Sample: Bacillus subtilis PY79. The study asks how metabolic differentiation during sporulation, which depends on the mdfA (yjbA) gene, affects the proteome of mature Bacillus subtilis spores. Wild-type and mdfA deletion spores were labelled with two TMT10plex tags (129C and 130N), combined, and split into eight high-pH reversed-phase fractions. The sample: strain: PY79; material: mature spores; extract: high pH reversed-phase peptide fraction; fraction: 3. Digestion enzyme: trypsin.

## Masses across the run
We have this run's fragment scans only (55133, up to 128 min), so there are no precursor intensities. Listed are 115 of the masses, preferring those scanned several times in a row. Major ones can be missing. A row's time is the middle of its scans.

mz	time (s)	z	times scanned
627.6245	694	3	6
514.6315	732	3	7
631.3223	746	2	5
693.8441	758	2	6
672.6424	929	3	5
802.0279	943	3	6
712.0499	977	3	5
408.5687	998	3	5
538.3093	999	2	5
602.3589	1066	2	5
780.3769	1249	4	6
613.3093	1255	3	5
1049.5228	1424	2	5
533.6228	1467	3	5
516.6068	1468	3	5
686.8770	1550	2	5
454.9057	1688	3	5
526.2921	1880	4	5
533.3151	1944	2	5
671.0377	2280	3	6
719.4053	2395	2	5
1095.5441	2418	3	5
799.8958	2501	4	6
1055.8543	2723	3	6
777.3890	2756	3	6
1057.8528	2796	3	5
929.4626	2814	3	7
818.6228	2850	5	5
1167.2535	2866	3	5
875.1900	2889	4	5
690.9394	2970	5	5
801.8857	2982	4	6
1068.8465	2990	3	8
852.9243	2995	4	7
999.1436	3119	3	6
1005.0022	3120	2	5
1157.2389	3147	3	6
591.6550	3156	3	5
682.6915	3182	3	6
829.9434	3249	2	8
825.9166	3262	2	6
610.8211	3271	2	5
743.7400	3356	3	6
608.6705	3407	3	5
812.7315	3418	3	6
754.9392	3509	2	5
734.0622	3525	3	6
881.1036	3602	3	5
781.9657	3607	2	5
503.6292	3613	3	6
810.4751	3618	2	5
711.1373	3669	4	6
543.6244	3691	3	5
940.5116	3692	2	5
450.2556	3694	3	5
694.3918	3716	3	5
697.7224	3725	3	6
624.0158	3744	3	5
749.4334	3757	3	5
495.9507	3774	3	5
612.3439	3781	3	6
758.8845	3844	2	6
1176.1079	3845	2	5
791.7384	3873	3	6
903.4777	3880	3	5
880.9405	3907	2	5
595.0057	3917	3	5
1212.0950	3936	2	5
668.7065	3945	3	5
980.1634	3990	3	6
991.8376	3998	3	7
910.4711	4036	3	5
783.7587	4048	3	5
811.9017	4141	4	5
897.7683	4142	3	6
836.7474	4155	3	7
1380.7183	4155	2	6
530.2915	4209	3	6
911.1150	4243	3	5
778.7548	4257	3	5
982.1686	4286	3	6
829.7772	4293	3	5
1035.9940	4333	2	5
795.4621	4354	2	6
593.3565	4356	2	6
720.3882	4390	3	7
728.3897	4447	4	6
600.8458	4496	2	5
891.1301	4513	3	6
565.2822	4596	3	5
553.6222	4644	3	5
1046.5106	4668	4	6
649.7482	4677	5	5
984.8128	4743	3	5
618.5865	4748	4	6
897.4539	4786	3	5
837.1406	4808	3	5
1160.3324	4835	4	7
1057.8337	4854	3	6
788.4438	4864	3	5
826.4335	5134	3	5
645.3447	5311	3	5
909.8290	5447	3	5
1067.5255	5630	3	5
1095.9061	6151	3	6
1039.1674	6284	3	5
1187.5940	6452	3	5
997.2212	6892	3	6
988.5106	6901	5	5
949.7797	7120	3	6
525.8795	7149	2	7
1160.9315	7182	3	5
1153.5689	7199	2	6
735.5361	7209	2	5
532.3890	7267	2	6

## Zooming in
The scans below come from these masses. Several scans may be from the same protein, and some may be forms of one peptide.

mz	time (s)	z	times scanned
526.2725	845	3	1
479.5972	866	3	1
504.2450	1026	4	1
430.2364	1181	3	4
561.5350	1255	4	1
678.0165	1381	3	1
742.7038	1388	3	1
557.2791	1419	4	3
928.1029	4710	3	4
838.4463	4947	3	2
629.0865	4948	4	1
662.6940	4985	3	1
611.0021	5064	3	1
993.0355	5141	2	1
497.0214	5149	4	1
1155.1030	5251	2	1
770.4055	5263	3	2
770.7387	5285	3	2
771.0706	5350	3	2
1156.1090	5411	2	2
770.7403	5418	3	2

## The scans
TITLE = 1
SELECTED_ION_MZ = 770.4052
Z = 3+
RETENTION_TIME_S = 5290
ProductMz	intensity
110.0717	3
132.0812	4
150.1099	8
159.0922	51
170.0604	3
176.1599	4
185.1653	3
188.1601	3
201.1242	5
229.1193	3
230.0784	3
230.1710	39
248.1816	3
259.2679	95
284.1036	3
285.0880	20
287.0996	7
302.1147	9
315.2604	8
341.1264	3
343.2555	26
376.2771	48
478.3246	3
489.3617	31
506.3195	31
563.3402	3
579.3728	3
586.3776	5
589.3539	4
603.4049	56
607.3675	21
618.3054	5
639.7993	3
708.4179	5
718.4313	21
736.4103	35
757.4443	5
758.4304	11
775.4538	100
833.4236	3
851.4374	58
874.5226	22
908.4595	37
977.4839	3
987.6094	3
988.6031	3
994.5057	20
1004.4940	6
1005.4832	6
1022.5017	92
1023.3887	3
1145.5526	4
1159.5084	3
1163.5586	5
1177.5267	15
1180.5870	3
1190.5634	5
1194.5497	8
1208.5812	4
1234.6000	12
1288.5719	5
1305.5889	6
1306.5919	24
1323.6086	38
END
Annotation: 1022.50 is b7, 851.44 is b5, 603.40 is y3, 159.09 is imm. W, 376.28 is y1, 230.17 is intact tag, 1323.61 is b9, 908.46 is b6, 736.41 is b4, 489.36 is y2, 506.32 is b2, 343.26 is b1, 1306.59 is b9-NH3, 607.37 is b3, 994.51 is a7, 302.11 is WD internal, 315.26 is a1, 287.10 is DGN internal, 1004.49 is b7-H2O, 1005.48 is b7-NH3, 1305.59 is b9-H2O, 708.42 is a4, 1190.56 is b8-H2O, 201.12 is DL-CO internal, 757.44 is y5-NH3, 586.38 is y3-NH3, 1208.58 is b8, 589.35 is b3-H2O, 229.12 is DL internal, 478.32 is a2, 833.42 is b5-H2O, 579.37 is a3, 1180.59 is a8
Leading candidate: (+229.16)-LYTEDGNWDLVGNNLK(+229.16) (0.90)

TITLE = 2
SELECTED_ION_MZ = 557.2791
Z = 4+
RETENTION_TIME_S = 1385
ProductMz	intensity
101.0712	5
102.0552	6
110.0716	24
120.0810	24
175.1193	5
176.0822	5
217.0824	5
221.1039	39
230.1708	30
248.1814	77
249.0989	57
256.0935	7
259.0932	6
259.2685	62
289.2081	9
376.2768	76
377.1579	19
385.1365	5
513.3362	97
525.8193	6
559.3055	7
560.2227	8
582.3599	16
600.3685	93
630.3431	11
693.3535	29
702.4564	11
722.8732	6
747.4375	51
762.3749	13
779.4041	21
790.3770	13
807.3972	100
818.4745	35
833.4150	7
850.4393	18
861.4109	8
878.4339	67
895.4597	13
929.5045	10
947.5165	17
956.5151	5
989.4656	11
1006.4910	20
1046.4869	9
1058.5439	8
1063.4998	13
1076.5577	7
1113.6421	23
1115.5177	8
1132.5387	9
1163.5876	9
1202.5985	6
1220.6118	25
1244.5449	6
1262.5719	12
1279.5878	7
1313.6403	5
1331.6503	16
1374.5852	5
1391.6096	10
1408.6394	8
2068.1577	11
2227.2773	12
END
Annotation: 807.40 is b5, 513.34 is y2, 600.37 is y3, 376.28 is y1, 878.43 is b6, 747.44 is y4, 818.47 is y5, 230.17 is intact tag, 693.35 is b4, 1220.61 is y9, 110.07 is imm. H, 120.08 is imm. F, 779.40 is a5, 1006.49 is b7, 850.44 is a6, 947.52 is y6, 582.36 is y3-H2O, 1331.65 is y10-NH3, 790.38 is b5-NH3, 1262.57 is b10-NH3, 989.47 is b7-NH3, 1391.61 is b11-NH3, 929.50 is y6-H2O, 1046.49 is b8-NH3, 1163.59 is y8, 1132.54 is b9-H2O, 861.41 is b6-NH3, 1058.54 is y7-H2O, 1408.64 is b11, 1076.56 is y7, 1279.59 is b10, 102.06 is imm. E, 259.09 is EE internal, 1202.60 is y9-H2O, 101.07 is imm. Q, 217.08 is SE internal
Leading candidate: (+229.16)-Q(-17.03)HQSNAQGSEEAFSHK(+229.16) (0.30) or (+229.16)-QHQ(-17.03)SNAQGSEEAFSHK(+229.16) (0.30) or (+229.16)-QHQSN(-17.03)AQGSEEAFSHK(+229.16) (0.15)

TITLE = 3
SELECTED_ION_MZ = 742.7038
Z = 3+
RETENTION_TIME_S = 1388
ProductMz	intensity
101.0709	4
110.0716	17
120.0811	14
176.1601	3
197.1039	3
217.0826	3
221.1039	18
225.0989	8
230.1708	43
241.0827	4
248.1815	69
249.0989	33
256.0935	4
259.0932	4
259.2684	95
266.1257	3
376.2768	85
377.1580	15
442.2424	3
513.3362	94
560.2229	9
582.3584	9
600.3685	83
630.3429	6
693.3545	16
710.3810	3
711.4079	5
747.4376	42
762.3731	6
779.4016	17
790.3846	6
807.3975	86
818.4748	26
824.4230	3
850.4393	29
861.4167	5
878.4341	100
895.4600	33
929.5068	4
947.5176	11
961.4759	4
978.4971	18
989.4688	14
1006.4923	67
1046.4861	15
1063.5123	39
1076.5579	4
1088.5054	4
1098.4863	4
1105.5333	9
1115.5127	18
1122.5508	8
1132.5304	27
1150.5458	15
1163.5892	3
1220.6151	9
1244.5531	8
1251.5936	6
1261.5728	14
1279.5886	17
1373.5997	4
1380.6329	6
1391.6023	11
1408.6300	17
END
Annotation: no assignments
Leading candidate: unidentified

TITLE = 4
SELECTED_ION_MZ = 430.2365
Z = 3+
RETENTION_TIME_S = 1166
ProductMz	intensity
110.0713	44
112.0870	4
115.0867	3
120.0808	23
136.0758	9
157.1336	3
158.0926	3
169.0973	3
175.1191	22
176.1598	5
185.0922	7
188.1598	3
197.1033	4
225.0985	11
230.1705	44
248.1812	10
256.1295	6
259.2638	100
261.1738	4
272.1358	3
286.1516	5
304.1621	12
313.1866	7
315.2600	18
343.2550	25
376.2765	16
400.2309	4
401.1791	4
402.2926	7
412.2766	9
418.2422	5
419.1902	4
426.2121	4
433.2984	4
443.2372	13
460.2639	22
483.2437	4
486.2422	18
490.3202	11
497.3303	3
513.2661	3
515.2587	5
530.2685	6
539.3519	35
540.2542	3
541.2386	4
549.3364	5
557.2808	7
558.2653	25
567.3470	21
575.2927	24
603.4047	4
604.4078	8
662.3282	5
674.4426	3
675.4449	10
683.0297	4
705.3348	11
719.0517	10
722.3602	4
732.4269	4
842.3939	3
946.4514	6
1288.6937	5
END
Annotation: 110.07 is imm. H, 230.17 is intact tag, 539.35 is a3, 343.26 is b1, 558.27 is y4-NH3, 575.29 is y4, 120.08 is imm. F, 175.12 is y1, 460.26 is y3, 567.35 is b3, 315.26 is a1, 443.24 is y3-NH3, 304.16 is y2, 705.33 is y5-NH3, 225.10 is SH internal, 412.28 is b2-H2O, 402.29 is a2, 557.28 is y4-H2O, 946.45 is y7, 286.15 is y2-H2O, 1288.69 is precursor, 549.34 is b3-H2O, 722.36 is y5, 112.09 is imm. R-NH3, 197.10 is SH-CO internal, 401.18 is DRE internal, 158.09 is y1-NH3, 842.39 is y6-NH3, 272.14 is DR internal
Leading candidate: (+229.16)-ISHFDRER (0.99)

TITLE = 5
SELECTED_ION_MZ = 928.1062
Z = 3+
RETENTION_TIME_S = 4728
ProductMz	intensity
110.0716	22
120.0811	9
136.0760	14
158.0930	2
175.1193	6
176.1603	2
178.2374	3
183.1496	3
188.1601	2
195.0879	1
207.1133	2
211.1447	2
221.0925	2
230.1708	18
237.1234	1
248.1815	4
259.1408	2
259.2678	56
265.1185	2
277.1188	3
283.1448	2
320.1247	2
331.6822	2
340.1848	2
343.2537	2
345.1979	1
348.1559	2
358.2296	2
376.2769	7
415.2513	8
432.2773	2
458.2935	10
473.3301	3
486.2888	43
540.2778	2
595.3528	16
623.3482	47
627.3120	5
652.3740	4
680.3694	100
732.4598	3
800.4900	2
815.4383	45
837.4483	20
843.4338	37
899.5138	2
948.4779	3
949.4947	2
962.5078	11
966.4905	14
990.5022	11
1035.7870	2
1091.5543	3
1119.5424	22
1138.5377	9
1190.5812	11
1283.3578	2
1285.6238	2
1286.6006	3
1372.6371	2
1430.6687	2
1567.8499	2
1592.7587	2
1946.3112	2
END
Annotation: 680.37 is b6, 623.35 is b5, 815.44 is a7, 486.29 is b4, 843.43 is b7, 1119.54 is b9, 110.07 is imm. H, 837.45 is y7, 230.17 is intact tag, 595.35 is a5, 966.49 is y8, 136.08 is imm. Y, 1190.58 is b10, 962.51 is a8, 990.50 is b8, 458.29 is a4, 1138.54 is y10, 120.08 is imm. F, 415.25 is b3, 175.12 is y1, 627.31 is y5, 652.37 is a6, 1091.55 is a9, 948.48 is y8-H2O, 277.12 is FE internal, 183.15 is PI-CO internal, 348.16 is FEA internal, 259.14 is y2-NH3, 211.14 is PI internal, 320.12 is FGD internal, 540.28 is y4, 1372.64 is y12, 158.09 is y1-NH3, 358.23 is b2, 265.12 is TY internal, 221.09 is GY internal, 340.18 is EPI internal, 331.68 is b6-H2O(2+), 195.09 is HG internal, 237.12 is TY-CO internal
Leading candidate: (+229.16)-GAGAHGYFEAYGSFGDEPISTYTR (0.99)

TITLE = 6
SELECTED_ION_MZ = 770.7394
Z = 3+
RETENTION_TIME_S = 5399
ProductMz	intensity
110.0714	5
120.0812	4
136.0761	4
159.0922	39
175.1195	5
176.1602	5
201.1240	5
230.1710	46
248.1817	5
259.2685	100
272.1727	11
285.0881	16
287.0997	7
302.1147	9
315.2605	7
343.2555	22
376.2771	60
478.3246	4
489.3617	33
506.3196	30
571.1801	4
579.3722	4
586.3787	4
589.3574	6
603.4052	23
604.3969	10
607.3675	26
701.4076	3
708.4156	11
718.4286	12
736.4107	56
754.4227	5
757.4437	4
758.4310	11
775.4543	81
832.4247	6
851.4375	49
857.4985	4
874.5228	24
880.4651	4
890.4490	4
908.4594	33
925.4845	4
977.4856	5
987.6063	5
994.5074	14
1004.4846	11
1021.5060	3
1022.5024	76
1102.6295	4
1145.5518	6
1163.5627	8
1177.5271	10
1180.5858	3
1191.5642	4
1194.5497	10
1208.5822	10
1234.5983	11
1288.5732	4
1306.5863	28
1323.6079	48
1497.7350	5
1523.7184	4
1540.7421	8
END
Compared with scan 1, this peptide measures about 1.00 Da heavier. Shared peaks include that scan's b5, b6, b7, b8, b9, y1, y2 and y3.
Annotation: 775.45 is y5, 1022.50 is b7, 376.28 is y1, 736.41 is b4, 851.44 is b5, 1323.61 is b9, 230.17 is intact tag, 159.09 is imm. W, 908.46 is b6, 489.36 is y2, 506.32 is b2, 1306.59 is b9-NH3, 607.37 is b3, 874.52 is y6, 603.41 is y3, 343.26 is b1, 994.51 is a7, 718.43 is y4, 708.42 is a4, 758.43 is y5-NH3, 1004.48 is b7-H2O, 1208.58 is b8, 302.11 is WD internal, 315.26 is a1, 287.10 is DGN internal, 589.36 is b3-H2O, 987.61 is y7, 1191.56 is b8-NH3, 880.47 is a6, 136.08 is imm. Y, 890.45 is b6-H2O, 586.38 is y3-NH3, 478.32 is a2, 579.37 is a3, 857.50 is y6-NH3, 1102.63 is y8, 1180.59 is a8, 701.41 is y4-NH3
Leading candidate: (+229.16)-LYTEDGNWDLVGN(+0.98)NLK(+229.16) (0.95)

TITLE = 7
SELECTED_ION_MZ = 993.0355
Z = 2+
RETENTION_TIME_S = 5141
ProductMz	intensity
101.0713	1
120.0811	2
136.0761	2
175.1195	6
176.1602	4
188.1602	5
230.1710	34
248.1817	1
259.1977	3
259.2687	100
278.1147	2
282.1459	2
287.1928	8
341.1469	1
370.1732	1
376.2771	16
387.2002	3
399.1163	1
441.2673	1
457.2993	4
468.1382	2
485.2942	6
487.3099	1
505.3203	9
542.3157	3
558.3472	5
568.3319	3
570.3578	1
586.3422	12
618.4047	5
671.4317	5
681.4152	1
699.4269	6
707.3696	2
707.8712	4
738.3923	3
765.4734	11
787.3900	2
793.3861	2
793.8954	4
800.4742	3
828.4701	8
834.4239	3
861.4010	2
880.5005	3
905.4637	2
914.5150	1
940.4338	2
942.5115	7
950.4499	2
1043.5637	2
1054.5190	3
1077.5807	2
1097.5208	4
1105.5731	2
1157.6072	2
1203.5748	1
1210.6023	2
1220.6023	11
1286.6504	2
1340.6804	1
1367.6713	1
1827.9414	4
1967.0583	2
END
Annotation: 230.17 is intact tag, 376.28 is y1, 586.34 is b4, 765.47 is y4, 1220.60 is b9, 505.32 is y2, 287.19 is b1, 828.47 is b6, 942.51 is b7, 699.43 is b5, 485.29 is b3, 558.35 is a4, 618.40 is y3, 671.43 is a5, 457.30 is a3, 880.50 is y5, 259.20 is a1, 568.33 is b4-H2O, 800.47 is a6, 1043.56 is y6, 120.08 is imm. F, 1157.61 is y7, 1105.57 is b8, 1286.65 is y8, 1077.58 is a8, 136.08 is imm. Y, 1367.67 is b10, 1203.57 is b9-NH3, 487.31 is y2-H2O, 914.52 is a7, 681.42 is b5-H2O
Leading candidate: (+229.16)-GPTTLENYDFLEK(+229.16) (0.99)

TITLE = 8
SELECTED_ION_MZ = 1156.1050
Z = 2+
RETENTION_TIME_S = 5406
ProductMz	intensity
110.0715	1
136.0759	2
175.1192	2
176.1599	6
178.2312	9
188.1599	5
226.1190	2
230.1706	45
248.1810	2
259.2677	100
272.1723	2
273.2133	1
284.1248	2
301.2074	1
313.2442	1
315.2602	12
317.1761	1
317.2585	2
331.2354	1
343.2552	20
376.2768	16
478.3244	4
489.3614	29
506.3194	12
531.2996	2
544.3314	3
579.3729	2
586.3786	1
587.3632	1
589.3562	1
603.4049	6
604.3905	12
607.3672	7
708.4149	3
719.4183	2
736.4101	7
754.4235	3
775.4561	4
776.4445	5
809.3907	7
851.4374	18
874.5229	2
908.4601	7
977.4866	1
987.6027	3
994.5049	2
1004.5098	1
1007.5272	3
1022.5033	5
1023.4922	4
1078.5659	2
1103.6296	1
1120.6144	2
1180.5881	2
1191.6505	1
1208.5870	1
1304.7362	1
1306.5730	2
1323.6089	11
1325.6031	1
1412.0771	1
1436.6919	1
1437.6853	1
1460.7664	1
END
Annotation: 230.17 is intact tag, 489.36 is y2, 343.26 is b1, 851.44 is b5, 376.28 is y1, 315.26 is a1, 506.32 is b2, 1323.61 is b9, 908.46 is b6, 736.41 is b4, 607.37 is b3, 603.40 is y3, 1022.50 is b7, 775.46 is y5, 478.32 is a2, 987.60 is y7, 708.41 is a4, 579.37 is a3, 874.52 is y6, 1180.59 is a8, 994.50 is a7, 136.08 is imm. Y, 1306.57 is b9-NH3, 586.38 is y3-NH3, 1437.69 is b10 iso1, 589.36 is b3-H2O, 1436.69 is b10, 1208.59 is b8
Leading candidate: (+229.16)-LYTEDGNWDLVGN(+0.98)NLK(+229.16) isolated at M+1 (0.45) or (+229.16)-LYTEDGNWDLVGNN(+0.98)LK(+229.16) isolated at M+1 (0.40)

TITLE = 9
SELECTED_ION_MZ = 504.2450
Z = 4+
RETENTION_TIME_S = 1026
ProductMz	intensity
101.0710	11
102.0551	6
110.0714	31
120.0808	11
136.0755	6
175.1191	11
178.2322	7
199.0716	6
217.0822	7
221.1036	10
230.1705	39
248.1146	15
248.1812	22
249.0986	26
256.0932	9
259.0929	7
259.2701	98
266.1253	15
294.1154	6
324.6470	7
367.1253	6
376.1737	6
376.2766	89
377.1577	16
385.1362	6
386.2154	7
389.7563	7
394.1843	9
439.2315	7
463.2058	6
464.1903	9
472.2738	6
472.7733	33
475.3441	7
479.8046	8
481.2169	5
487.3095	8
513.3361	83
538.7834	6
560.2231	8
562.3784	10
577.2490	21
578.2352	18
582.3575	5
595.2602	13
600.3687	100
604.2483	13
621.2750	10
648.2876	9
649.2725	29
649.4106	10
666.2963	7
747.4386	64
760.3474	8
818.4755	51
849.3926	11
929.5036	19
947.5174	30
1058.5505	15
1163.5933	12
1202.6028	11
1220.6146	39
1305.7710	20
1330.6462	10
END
Annotation: 600.37 is y3, 376.28 is y1, 513.34 is y2, 747.44 is y4, 818.48 is y5, 1220.61 is y9, 230.17 is intact tag, 110.07 is imm. H, 947.52 is y6, 649.27 is b6-NH3, 249.10 is b2-NH3, 577.25 is b5-H2O, 929.50 is y6-H2O, 578.24 is b5-NH3, 377.16 is b3-NH3, 1058.55 is y7-H2O, 248.11 is b2-H2O, 266.13 is b2, 595.26 is b5, 1163.59 is y8, 101.07 is a1, 120.08 is imm. F, 1202.60 is y9-H2O, 648.29 is b6-H2O, 464.19 is b4-NH3, 394.18 is b3, 324.65 is b6-H2O(2+), 666.30 is b6, 217.08 is SE internal, 259.09 is EE internal, 463.21 is b4-H2O, 199.07 is SE-H2O internal, 376.17 is b3-H2O, 102.06 is imm. E, 538.78 is y7(2+), 582.36 is y3-H2O, 481.22 is b4
Leading candidate: QHQSNAQGSEEAFSHK(+229.16) (0.99)

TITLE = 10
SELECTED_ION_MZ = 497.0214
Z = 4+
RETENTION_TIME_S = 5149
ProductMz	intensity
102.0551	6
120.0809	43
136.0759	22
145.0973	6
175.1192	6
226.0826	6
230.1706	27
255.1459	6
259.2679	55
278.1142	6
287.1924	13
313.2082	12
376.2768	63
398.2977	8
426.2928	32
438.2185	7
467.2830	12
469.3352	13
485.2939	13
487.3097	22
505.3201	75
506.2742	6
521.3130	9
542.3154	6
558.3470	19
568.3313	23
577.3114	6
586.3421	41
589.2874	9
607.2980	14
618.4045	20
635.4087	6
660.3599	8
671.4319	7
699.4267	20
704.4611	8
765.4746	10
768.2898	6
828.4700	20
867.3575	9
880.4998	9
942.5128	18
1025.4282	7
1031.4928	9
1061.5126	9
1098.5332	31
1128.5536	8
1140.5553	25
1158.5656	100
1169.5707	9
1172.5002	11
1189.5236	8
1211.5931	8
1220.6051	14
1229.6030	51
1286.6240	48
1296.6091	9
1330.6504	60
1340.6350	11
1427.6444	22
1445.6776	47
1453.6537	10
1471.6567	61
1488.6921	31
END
The same neutral mass as scan 7, in a different charge state and at about the same time. The peaks in common include scan 7's b6, b7, b9, y1, y2, y3, y4 and y5.
Annotation: 505.32 is y2, 376.28 is y1, 120.08 is imm. F, 586.34 is b4, 230.17 is intact tag, 568.33 is b4-H2O, 136.08 is imm. Y, 487.31 is y2-H2O, 828.47 is b6, 699.43 is b5, 618.40 is y3, 558.35 is a4, 942.51 is b7, 1220.61 is b9, 485.29 is b3, 287.19 is b1, 467.28 is b3-H2O, 765.47 is y4, 880.50 is y5, 671.43 is a5, 102.06 is imm. E
Leading candidate: (+229.16)-GPTTLENYDFLEK(+229.16) (0.99)

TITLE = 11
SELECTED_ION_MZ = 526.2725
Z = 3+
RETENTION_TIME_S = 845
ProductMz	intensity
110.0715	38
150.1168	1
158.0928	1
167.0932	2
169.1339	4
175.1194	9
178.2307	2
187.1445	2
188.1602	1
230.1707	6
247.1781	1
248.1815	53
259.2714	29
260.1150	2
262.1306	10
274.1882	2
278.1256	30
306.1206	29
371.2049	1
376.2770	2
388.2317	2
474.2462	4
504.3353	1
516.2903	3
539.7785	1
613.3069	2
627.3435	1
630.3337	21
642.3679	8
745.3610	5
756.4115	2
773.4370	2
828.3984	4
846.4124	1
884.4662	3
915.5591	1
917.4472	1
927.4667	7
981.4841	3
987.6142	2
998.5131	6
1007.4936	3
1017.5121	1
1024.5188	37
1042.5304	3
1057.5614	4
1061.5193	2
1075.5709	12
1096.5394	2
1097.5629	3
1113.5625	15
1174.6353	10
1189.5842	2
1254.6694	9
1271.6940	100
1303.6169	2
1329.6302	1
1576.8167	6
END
Annotation: 110.07 is imm. H, 1024.52 is y9-H2O, 630.33 is y5, 175.12 is y1, 927.47 is y8-H2O, 230.17 is intact tag, 1576.82 is precursor, 745.36 is y6, 828.40 is y7-H2O, 474.25 is b7(2+), 516.29 is y4, 1042.53 is y9, 388.23 is y3, 613.31 is y5-NH3, 1189.58 is b9, 1061.52 is b8, 1303.62 is b10, 274.19 is y2, 158.09 is y1-NH3, 371.20 is y3-NH3, 846.41 is y7
Leading candidate: (+229.16)-Q(-17.03)GHPVTDNQNVR (0.70)

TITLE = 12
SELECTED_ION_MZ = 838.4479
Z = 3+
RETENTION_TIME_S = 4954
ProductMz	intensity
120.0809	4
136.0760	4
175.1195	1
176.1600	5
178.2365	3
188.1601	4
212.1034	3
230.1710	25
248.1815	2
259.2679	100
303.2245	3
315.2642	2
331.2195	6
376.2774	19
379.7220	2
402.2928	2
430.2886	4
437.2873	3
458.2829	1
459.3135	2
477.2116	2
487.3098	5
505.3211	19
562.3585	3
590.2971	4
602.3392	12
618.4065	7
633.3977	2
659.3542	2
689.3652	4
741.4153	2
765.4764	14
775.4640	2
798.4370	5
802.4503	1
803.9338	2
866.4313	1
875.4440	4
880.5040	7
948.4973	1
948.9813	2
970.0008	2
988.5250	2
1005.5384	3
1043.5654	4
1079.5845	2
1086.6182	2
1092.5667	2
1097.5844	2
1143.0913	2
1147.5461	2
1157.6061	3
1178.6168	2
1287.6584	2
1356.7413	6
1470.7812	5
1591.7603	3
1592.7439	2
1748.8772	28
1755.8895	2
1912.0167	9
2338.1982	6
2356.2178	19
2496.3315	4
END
Compared with scan 10, this peptide measures about 528.27 Da heavier. Recurring here: that scan's y1, y2, y3, y4 and y5. Shifted by that mass: scan 10's b6 to 1356.74 (b11 here), b7 to 1470.78 (b12 here), b9 to 1748.88 (b14 here).
Annotation: 1748.88 is b14, 230.17 is intact tag, 376.28 is y1, 505.32 is y2, 765.48 is y4, 602.34 is b4, 1912.02 is y14, 880.50 is y5, 618.41 is y3, 1356.74 is b11, 331.22 is b1, 1470.78 is b12, 798.44 is b6-NH3, 487.31 is b3, 136.08 is imm. Y, 120.08 is imm. F, 430.29 is b2, 1043.57 is y6, 1157.61 is y7, 303.22 is a1, 741.42 is b5-NH3, 379.72 is b5(2+), 402.29 is a2, 1097.58 is b9-NH3, 459.31 is a3, 866.43 is b14-NH3(2+)
Leading candidate: (+229.16)-TVGN(+0.98)RGPTTLENYDFLEK(+229.16) (0.98)

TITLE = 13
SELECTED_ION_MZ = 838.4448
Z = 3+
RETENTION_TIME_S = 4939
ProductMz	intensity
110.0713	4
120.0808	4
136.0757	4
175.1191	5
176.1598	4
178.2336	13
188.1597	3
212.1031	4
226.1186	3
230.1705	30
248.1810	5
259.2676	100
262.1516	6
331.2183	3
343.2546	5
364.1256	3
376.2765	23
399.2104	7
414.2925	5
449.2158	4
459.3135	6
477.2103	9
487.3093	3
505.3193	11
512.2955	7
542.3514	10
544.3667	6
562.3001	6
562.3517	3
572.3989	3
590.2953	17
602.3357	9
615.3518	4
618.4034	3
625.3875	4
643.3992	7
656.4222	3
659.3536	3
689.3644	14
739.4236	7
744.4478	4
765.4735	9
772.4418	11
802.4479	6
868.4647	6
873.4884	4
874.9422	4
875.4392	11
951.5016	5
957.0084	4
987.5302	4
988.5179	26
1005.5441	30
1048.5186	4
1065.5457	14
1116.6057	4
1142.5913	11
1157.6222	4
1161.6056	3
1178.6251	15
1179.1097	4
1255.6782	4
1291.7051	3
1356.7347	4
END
Same precursor as scan 12 and at about the same time. Recurring here: scan 12's b1, b3, b4, b11, y1, y2, y3 and y4.
Annotation: 230.17 is intact tag, 376.28 is y1, 505.32 is y2, 602.34 is b4, 765.47 is y4, 459.31 is a3, 1356.73 is b11, 120.08 is imm. F, 874.94 is b14(2+), 136.08 is imm. Y, 487.31 is b3, 331.22 is b1, 618.40 is y3
Leading candidate: (+229.16)-TVGN(+0.98)RGPTTLENYDFLEK(+229.16) (0.85)

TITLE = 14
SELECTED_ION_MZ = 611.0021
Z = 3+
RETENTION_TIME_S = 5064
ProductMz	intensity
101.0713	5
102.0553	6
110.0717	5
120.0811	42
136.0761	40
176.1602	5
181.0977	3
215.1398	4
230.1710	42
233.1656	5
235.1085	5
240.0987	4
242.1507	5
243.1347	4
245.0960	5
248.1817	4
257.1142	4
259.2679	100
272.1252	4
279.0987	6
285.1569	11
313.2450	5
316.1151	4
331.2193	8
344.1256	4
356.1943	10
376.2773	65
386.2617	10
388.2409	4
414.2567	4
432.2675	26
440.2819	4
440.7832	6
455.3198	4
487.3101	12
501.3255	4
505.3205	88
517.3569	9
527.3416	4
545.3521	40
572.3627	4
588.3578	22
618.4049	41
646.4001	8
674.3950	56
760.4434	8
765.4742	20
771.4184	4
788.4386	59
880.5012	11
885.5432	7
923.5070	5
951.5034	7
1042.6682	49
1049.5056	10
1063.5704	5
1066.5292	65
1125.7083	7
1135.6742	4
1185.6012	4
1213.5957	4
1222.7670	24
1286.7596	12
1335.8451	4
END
Compared with scan 7, this peptide measures about 154.07 Da lighter. The peaks in common include that scan's y1, y2, y3, y4 and y5. Moved by the same mass: that scan's b3 to 331.22 (b1 here), b4 to 432.27 (b2 here), b5 to 545.35 (b3 here), b6 to 674.40 (b4 here), b7 to 788.44 (b5 here).
Annotation: 505.32 is y2, 376.28 is y1, 1066.53 is b7, 788.44 is b5, 674.40 is b4, 230.17 is intact tag, 120.08 is imm. F, 618.40 is y3, 545.35 is b3, 136.08 is imm. Y, 432.27 is b2, 765.47 is y4, 487.31 is y2-H2O, 880.50 is y5, 1049.51 is b7-NH3, 517.36 is a3, 646.40 is a4, 760.44 is a5, 331.22 is b1, 951.50 is b6, 279.10 is YD internal, 102.06 is imm. E, 923.51 is a6, 243.13 is LE internal, 527.34 is b3-H2O, 1213.60 is b8, 414.26 is b2-H2O, 771.42 is b5-NH3, 215.14 is TL internal, 1185.60 is a8
Leading candidate: (+229.16)-TTLENYDFLEK(+229.16) (0.99)

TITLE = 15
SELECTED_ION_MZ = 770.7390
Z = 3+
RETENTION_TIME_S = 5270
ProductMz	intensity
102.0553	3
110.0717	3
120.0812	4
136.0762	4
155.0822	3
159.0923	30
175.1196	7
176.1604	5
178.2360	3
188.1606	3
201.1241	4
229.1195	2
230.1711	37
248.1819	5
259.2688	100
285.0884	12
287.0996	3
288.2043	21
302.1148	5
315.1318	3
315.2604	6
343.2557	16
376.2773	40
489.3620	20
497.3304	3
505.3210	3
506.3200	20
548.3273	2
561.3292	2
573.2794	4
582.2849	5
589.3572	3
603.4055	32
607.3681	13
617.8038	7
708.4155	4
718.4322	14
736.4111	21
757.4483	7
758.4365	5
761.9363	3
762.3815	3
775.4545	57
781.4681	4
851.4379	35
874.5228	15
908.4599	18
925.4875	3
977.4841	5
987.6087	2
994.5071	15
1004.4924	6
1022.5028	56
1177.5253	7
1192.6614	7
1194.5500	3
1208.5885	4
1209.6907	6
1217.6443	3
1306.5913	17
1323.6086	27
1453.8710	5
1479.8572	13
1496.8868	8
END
The same precursor as scan 6, but 2 min earlier. The peaks in common include that scan's b9, y1, y2, y3, y4, y5, y6 and y7.
Annotation: 775.45 is y5, 1022.50 is b7, 376.28 is y1, 230.17 is intact tag, 851.44 is b5, 603.41 is y3, 159.09 is imm. W, 1323.61 is b9, 736.41 is b4, 489.36 is y2, 506.32 is b2, 908.46 is b6, 1306.59 is b9-NH3, 343.26 is b1, 874.52 is y6, 994.51 is a7, 718.43 is y4, 607.37 is b3, 315.26 is a1, 1004.49 is b7-H2O, 302.11 is WD internal, 201.12 is DL-CO internal, 1208.59 is b8, 136.08 is imm. Y, 708.42 is a4, 589.36 is b3-H2O, 287.10 is DGN internal, 102.06 is imm. E, 987.61 is y7, 229.12 is DL internal
Leading candidate: (+229.16)-LYTEDGNWDLVGN(+0.98)NLK(+229.16) (0.95)

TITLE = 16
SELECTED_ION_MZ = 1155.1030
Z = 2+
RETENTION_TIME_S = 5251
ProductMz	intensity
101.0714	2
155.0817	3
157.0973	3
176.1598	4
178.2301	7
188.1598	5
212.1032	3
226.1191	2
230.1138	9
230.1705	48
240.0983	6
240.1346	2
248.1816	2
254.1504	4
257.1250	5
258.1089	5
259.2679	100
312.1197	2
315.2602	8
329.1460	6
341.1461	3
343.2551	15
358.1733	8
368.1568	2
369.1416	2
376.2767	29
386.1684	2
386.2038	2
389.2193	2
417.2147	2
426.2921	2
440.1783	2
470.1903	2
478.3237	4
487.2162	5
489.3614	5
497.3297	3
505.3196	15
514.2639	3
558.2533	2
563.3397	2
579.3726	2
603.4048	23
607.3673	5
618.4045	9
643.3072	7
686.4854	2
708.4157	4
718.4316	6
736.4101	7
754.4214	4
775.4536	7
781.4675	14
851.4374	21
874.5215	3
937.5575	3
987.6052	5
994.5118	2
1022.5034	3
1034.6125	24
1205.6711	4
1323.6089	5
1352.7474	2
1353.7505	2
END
The same neutral mass as scan 1, at another charge. Shared peaks include that scan's b3, b4, b5, b7, b9, y1, y2 and y3.
Annotation: 230.17 is intact tag, 376.28 is y1, 603.40 is y3, 851.44 is b5, 343.26 is b1, 315.26 is a1, 736.41 is b4, 1323.61 is b9, 607.37 is b3, 489.36 is y2, 708.42 is a4, 478.32 is a2, 1022.50 is b7, 514.26 is WDLV internal, 579.37 is a3, 994.51 is a7
Leading candidate: (+229.16)-LYTEDGNWDLVGNNLK(+229.16) (0.90)

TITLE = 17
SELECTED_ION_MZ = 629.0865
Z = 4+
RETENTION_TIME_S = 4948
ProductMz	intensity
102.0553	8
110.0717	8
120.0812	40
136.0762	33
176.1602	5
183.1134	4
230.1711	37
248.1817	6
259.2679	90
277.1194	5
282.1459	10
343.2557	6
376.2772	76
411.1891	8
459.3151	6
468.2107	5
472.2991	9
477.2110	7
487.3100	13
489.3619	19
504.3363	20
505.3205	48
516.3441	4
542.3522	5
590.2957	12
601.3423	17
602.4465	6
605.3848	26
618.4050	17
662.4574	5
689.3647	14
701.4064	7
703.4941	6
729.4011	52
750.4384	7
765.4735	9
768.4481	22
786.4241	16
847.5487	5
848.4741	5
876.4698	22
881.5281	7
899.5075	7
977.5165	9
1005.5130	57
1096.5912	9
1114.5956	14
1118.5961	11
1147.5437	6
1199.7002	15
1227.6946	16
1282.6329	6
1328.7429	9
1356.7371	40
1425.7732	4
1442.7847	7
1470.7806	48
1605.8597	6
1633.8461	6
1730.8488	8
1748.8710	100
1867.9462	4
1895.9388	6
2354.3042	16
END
Same neutral mass as scan 13, in a different charge state and at about the same time. Recurring here: scan 13's b3, b11, y1, y2, y3 and y4.
Annotation: 1748.87 is b14, 376.28 is y1, 1005.51 is y15-NH3(2+), 1470.78 is b12, 505.32 is y2, 1356.74 is b11, 120.08 is imm. F, 230.17 is intact tag, 136.08 is imm. Y, 618.41 is y3, 1227.69 is b10, 1199.70 is a10, 487.31 is b3, 1328.74 is a11, 1096.59 is b9-H2O, 765.47 is y4, 1730.85 is b14-H2O, 102.06 is imm. E, 1442.78 is a12, 1633.85 is b13, 1605.86 is a13, 1895.94 is b15, 459.32 is a3, 1867.95 is a15
Leading candidate: (+229.16)-TVGN(+0.98)RGPTTLENYDFLEK(+229.16) (0.85)

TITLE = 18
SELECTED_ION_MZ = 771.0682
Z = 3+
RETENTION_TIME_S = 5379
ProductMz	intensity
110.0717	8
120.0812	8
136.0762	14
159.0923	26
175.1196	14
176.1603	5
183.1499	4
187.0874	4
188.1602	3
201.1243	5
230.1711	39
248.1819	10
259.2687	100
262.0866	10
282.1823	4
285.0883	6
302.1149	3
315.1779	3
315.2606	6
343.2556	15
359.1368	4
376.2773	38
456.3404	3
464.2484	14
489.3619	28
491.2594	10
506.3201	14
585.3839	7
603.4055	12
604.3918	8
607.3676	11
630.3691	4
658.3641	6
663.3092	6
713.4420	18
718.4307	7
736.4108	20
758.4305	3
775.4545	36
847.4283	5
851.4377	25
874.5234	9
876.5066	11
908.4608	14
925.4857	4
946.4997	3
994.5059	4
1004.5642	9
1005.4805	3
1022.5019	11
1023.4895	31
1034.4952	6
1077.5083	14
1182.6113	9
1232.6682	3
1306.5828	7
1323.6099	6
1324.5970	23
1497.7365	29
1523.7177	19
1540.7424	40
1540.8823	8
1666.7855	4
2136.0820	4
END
Relative to scan 6, the neutral mass is about 0.99 Da heavier. Recurring here: that scan's b4, b5, b6, y1, y2, y4, y5 and y6. Moved by the same mass: that scan's b7 to 1023.49, b9 to 1324.60, y3 to 604.39.
Annotation: 230.17 is intact tag, 376.28 is y1, 775.45 is y5, 1023.49 is b7, 489.36 is y2, 159.09 is imm. W, 851.44 is b5, 1324.60 is b9, 736.41 is b4, 343.26 is b1, 908.46 is b6, 136.08 is imm. Y, 506.32 is b2, 607.37 is b3, 874.52 is y6, 604.39 is y3, 1306.58 is b9-H2O, 718.43 is y4, 315.26 is a1, 359.14 is GN(+0.98)W internal, 302.11 is N(+0.98)W internal, 758.43 is y5-NH3, 1005.48 is b7-H2O
Leading candidate: (+229.16)-LYTEDGN(+0.98)WDLVGNN(+0.98)LK(+229.16) (0.50) or (+229.16)-LYTEDGN(+0.98)WDLVGN(+0.98)NLK(+229.16) (0.45)

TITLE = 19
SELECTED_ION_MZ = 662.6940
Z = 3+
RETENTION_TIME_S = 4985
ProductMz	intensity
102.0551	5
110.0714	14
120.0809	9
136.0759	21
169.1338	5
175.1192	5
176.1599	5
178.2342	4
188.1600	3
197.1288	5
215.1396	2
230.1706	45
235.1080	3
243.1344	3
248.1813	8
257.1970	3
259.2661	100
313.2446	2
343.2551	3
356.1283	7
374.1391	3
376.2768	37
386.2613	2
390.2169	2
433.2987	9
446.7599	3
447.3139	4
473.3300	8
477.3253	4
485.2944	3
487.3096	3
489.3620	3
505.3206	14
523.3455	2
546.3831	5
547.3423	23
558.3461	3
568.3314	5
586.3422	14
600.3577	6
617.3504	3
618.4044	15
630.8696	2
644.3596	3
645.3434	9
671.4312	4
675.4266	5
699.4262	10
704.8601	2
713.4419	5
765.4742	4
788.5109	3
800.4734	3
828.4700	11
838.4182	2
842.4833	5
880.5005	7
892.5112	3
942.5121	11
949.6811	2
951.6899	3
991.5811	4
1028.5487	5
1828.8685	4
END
Annotation: 230.17 is intact tag, 376.28 is y1, 136.08 is imm. Y, 618.40 is y3, 505.32 is y2, 586.34 is b4, 942.51 is b7, 828.47 is b6, 699.43 is b5, 120.08 is imm. F, 880.50 is y5, 568.33 is b4-H2O, 102.06 is imm. E, 765.47 is y4, 671.43 is a5, 487.31 is y2-H2O, 800.47 is a6, 485.29 is b3, 558.35 is a4
Leading candidate: (+229.16)-GPTTLENYDFLEK(+229.16) isolated at M+1 (0.99)

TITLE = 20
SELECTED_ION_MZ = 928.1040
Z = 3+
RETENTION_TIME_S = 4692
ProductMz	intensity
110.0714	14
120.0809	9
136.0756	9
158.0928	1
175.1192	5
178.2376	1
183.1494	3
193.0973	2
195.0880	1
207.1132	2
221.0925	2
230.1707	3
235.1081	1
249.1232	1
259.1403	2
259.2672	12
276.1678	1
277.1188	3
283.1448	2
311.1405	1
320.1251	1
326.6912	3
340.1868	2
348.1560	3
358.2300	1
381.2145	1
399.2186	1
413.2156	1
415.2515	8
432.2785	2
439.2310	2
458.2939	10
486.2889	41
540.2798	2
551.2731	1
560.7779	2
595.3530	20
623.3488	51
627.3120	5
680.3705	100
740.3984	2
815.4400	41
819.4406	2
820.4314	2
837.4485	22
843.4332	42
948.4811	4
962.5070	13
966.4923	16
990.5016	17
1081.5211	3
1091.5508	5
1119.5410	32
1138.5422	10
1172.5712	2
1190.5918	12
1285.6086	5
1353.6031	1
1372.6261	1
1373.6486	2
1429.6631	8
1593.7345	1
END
The same precursor as scan 5. The peaks in common include scan 5's b9, b10, y1, y4, y5, y7, y8 and y10.
Annotation: 680.37 is b6, 623.35 is b5, 843.43 is b7, 486.29 is b4, 815.44 is a7, 1119.54 is b9, 837.45 is y7, 595.35 is a5, 990.50 is b8, 966.49 is y8, 110.07 is imm. H, 962.51 is a8, 1190.59 is b10, 458.29 is a4, 1138.54 is y10, 136.08 is imm. Y, 120.08 is imm. F, 1429.66 is y13, 415.25 is b3, 1091.55 is a9, 1285.61 is y11, 627.31 is y5, 175.12 is y1, 948.48 is y8-H2O, 348.16 is FEA internal, 277.12 is FE internal, 230.17 is intact tag, 1081.52 is y9, 193.10 is GY-CO internal, 283.14 is YF-CO internal, 207.11 is AY-CO internal, 439.23 is y3, 1172.57 is b10-H2O, 540.28 is y4, 740.40 is y6, 340.19 is EPI internal, 259.14 is y2-NH3, 221.09 is GY internal, 819.44 is y7-H2O, 249.12 is FE-CO internal, 195.09 is HG internal, 358.23 is b2, 320.13 is FGD internal, 311.14 is YF internal, 551.27 is b9-H2O(2+), 235.11 is AY internal, 158.09 is y1-NH3, 413.22 is b7-H2O(2+), 276.17 is y2
Leading candidate: (+229.16)-GAGAHGYFEAYGSFGDEPISTYTR (0.99)

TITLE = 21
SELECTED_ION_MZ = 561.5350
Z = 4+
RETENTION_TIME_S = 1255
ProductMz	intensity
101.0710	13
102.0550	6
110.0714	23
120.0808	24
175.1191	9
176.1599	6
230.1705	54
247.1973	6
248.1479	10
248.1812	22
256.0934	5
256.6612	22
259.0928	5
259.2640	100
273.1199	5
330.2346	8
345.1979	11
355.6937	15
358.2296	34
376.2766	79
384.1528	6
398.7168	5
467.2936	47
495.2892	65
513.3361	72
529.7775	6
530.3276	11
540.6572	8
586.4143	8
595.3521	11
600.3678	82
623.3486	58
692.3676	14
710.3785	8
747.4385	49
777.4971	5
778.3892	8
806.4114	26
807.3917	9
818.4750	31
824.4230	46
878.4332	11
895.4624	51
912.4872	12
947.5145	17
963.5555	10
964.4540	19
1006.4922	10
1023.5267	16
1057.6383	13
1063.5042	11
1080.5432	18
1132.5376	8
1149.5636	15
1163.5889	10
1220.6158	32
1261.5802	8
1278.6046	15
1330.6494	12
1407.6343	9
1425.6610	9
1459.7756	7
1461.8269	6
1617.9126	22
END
Relative to scan 9, the neutral mass is about 229.16 Da heavier. Recurring here: scan 9's y1, y2, y3, y4, y5, y6, y8 and y9. Moved by the same mass: scan 9's b2 to 495.29, b3 to 623.35, b4 to 710.38, b5 to 824.42, b6 to 895.46.
Annotation: 600.37 is y3, 376.28 is y1, 513.34 is y2, 495.29 is b2, 623.35 is b3, 230.17 is intact tag, 895.46 is b6, 747.44 is y4, 467.29 is a2, 824.42 is b5, 358.23 is b1, 1220.62 is y9, 818.48 is y5, 806.41 is b5-H2O, 120.08 is imm. F, 110.07 is imm. H, 1080.54 is b8, 947.51 is y6, 1023.53 is b7, 1278.60 is b10-H2O, 1149.56 is b9-H2O, 355.69 is b4(2+), 692.37 is b4-H2O, 101.07 is imm. Q, 878.43 is b6-NH3, 595.35 is a3, 1163.59 is y8, 1006.49 is b7-NH3, 248.15 is b2(2+), 807.39 is b5-NH3, 1425.66 is b11, 330.23 is a1, 710.38 is b4, 529.78 is y7-H2O(2+), 102.06 is imm. E, 259.09 is EE internal, 273.12 is SNA internal
Leading candidate: (+229.16)-QHQSNAQGSEEAFSHK(+229.16) (0.99)

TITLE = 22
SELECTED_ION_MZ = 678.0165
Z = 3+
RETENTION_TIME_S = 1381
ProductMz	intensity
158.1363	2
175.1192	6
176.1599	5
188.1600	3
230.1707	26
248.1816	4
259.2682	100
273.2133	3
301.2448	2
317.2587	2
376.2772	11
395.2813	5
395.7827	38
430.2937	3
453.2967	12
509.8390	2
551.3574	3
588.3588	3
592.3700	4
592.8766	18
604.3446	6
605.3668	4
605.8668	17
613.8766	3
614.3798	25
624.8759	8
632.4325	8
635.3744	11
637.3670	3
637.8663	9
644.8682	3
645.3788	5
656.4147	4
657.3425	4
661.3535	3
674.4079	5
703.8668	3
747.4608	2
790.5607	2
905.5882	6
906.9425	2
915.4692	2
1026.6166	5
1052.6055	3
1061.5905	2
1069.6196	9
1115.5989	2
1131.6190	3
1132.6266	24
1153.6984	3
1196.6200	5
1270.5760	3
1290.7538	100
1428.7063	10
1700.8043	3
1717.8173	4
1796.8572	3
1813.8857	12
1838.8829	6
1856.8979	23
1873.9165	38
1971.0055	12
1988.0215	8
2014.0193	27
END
Annotation: no assignments
Leading candidate: no confident match

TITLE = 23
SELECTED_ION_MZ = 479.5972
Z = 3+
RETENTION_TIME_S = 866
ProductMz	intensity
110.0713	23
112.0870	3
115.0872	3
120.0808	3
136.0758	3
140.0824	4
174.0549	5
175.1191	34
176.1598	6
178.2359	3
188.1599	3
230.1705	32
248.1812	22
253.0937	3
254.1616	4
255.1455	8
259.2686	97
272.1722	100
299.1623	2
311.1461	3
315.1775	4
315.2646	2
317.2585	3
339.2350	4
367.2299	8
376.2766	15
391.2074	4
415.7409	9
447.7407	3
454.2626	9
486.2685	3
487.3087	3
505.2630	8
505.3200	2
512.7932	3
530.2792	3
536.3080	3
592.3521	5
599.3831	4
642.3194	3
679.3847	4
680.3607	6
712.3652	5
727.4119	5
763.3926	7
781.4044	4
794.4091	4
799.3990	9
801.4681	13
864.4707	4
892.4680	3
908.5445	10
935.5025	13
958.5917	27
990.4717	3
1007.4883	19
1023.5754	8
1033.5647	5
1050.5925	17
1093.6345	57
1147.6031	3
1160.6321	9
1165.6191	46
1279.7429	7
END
Annotation: 272.17 is y2, 1165.62 is b8, 175.12 is y1, 230.17 is intact tag, 110.07 is imm. H, 1050.59 is b7, 454.26 is b2, 255.15 is y2-NH3, 367.23 is b1, 763.39 is b5-H2O, 680.36 is b4, 1033.56 is b7-NH3, 712.37 is PETLRD internal, 254.16 is y2-H2O, 781.40 is b5, 391.21 is b5(2+), 339.24 is a1, 486.27 is TLRD internal, 1147.60 is b8-H2O, 112.09 is imm. R-NH3
Leading candidate: (+229.16)-HSPETLRDPR (0.99)

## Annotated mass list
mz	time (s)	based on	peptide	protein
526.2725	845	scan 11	(+229.16)-Q(-17.03)GHPVTDNQNVR (uncertain)	katX, if the peptide is right
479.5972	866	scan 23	(+229.16)-HSPETLRDPR	katX
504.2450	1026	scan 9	QHQSNAQGSEEAFSHK(+229.16)	katX
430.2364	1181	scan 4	(+229.16)-ISHFDRER	katX
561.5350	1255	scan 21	(+229.16)-QHQSNAQGSEEAFSHK(+229.16)	katX
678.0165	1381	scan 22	unknown	-
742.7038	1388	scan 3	unknown	-
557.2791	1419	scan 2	(+229.16)-Q(-17.03)HQSNAQGSEEAFSHK(+229.16) (only a guess)	katX, if the peptide is right
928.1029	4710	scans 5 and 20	(+229.16)-GAGAHGYFEAYGSFGDEPISTYTR	katX
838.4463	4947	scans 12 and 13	(+229.16)-TVGN(+0.98)RGPTTLENYDFLEK(+229.16)	katX
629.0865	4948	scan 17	(+229.16)-TVGN(+0.98)RGPTTLENYDFLEK(+229.16)	katX
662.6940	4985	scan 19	(+229.16)-GPTTLENYDFLEK(+229.16) isolated at M+1	katX
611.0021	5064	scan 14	(+229.16)-TTLENYDFLEK(+229.16)	katX
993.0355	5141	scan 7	(+229.16)-GPTTLENYDFLEK(+229.16)	katX
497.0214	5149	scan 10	(+229.16)-GPTTLENYDFLEK(+229.16)	katX
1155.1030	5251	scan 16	(+229.16)-LYTEDGNWDLVGNNLK(+229.16)	katX
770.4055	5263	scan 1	(+229.16)-LYTEDGNWDLVGNNLK(+229.16)	katX
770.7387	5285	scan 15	(+229.16)-LYTEDGNWDLVGN(+0.98)NLK(+229.16)	katX
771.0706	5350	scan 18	(+229.16)-LYTEDGN(+0.98)WDLVGNN(+0.98)LK(+229.16) (site uncertain)	katX
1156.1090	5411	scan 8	(+229.16)-LYTEDGNWDLVGN(+0.98)NLK(+229.16) isolated at M+1 (uncertain)	katX
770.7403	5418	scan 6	(+229.16)-LYTEDGNWDLVGN(+0.98)NLK(+229.16)	katX

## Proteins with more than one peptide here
- Scans 1, 4, 5, 6, 7, 8, 9, 10, 12, 13, 14, 15, 16, 17, 18, 19, 20, 21 and 23: 8 peptides of Catalase X (katX, P94377). These scans cover residues 9-24, 51-76, 86-109, 134-143 and 149-164 of its 547 residues. Scans 2 and 11 may belong here too.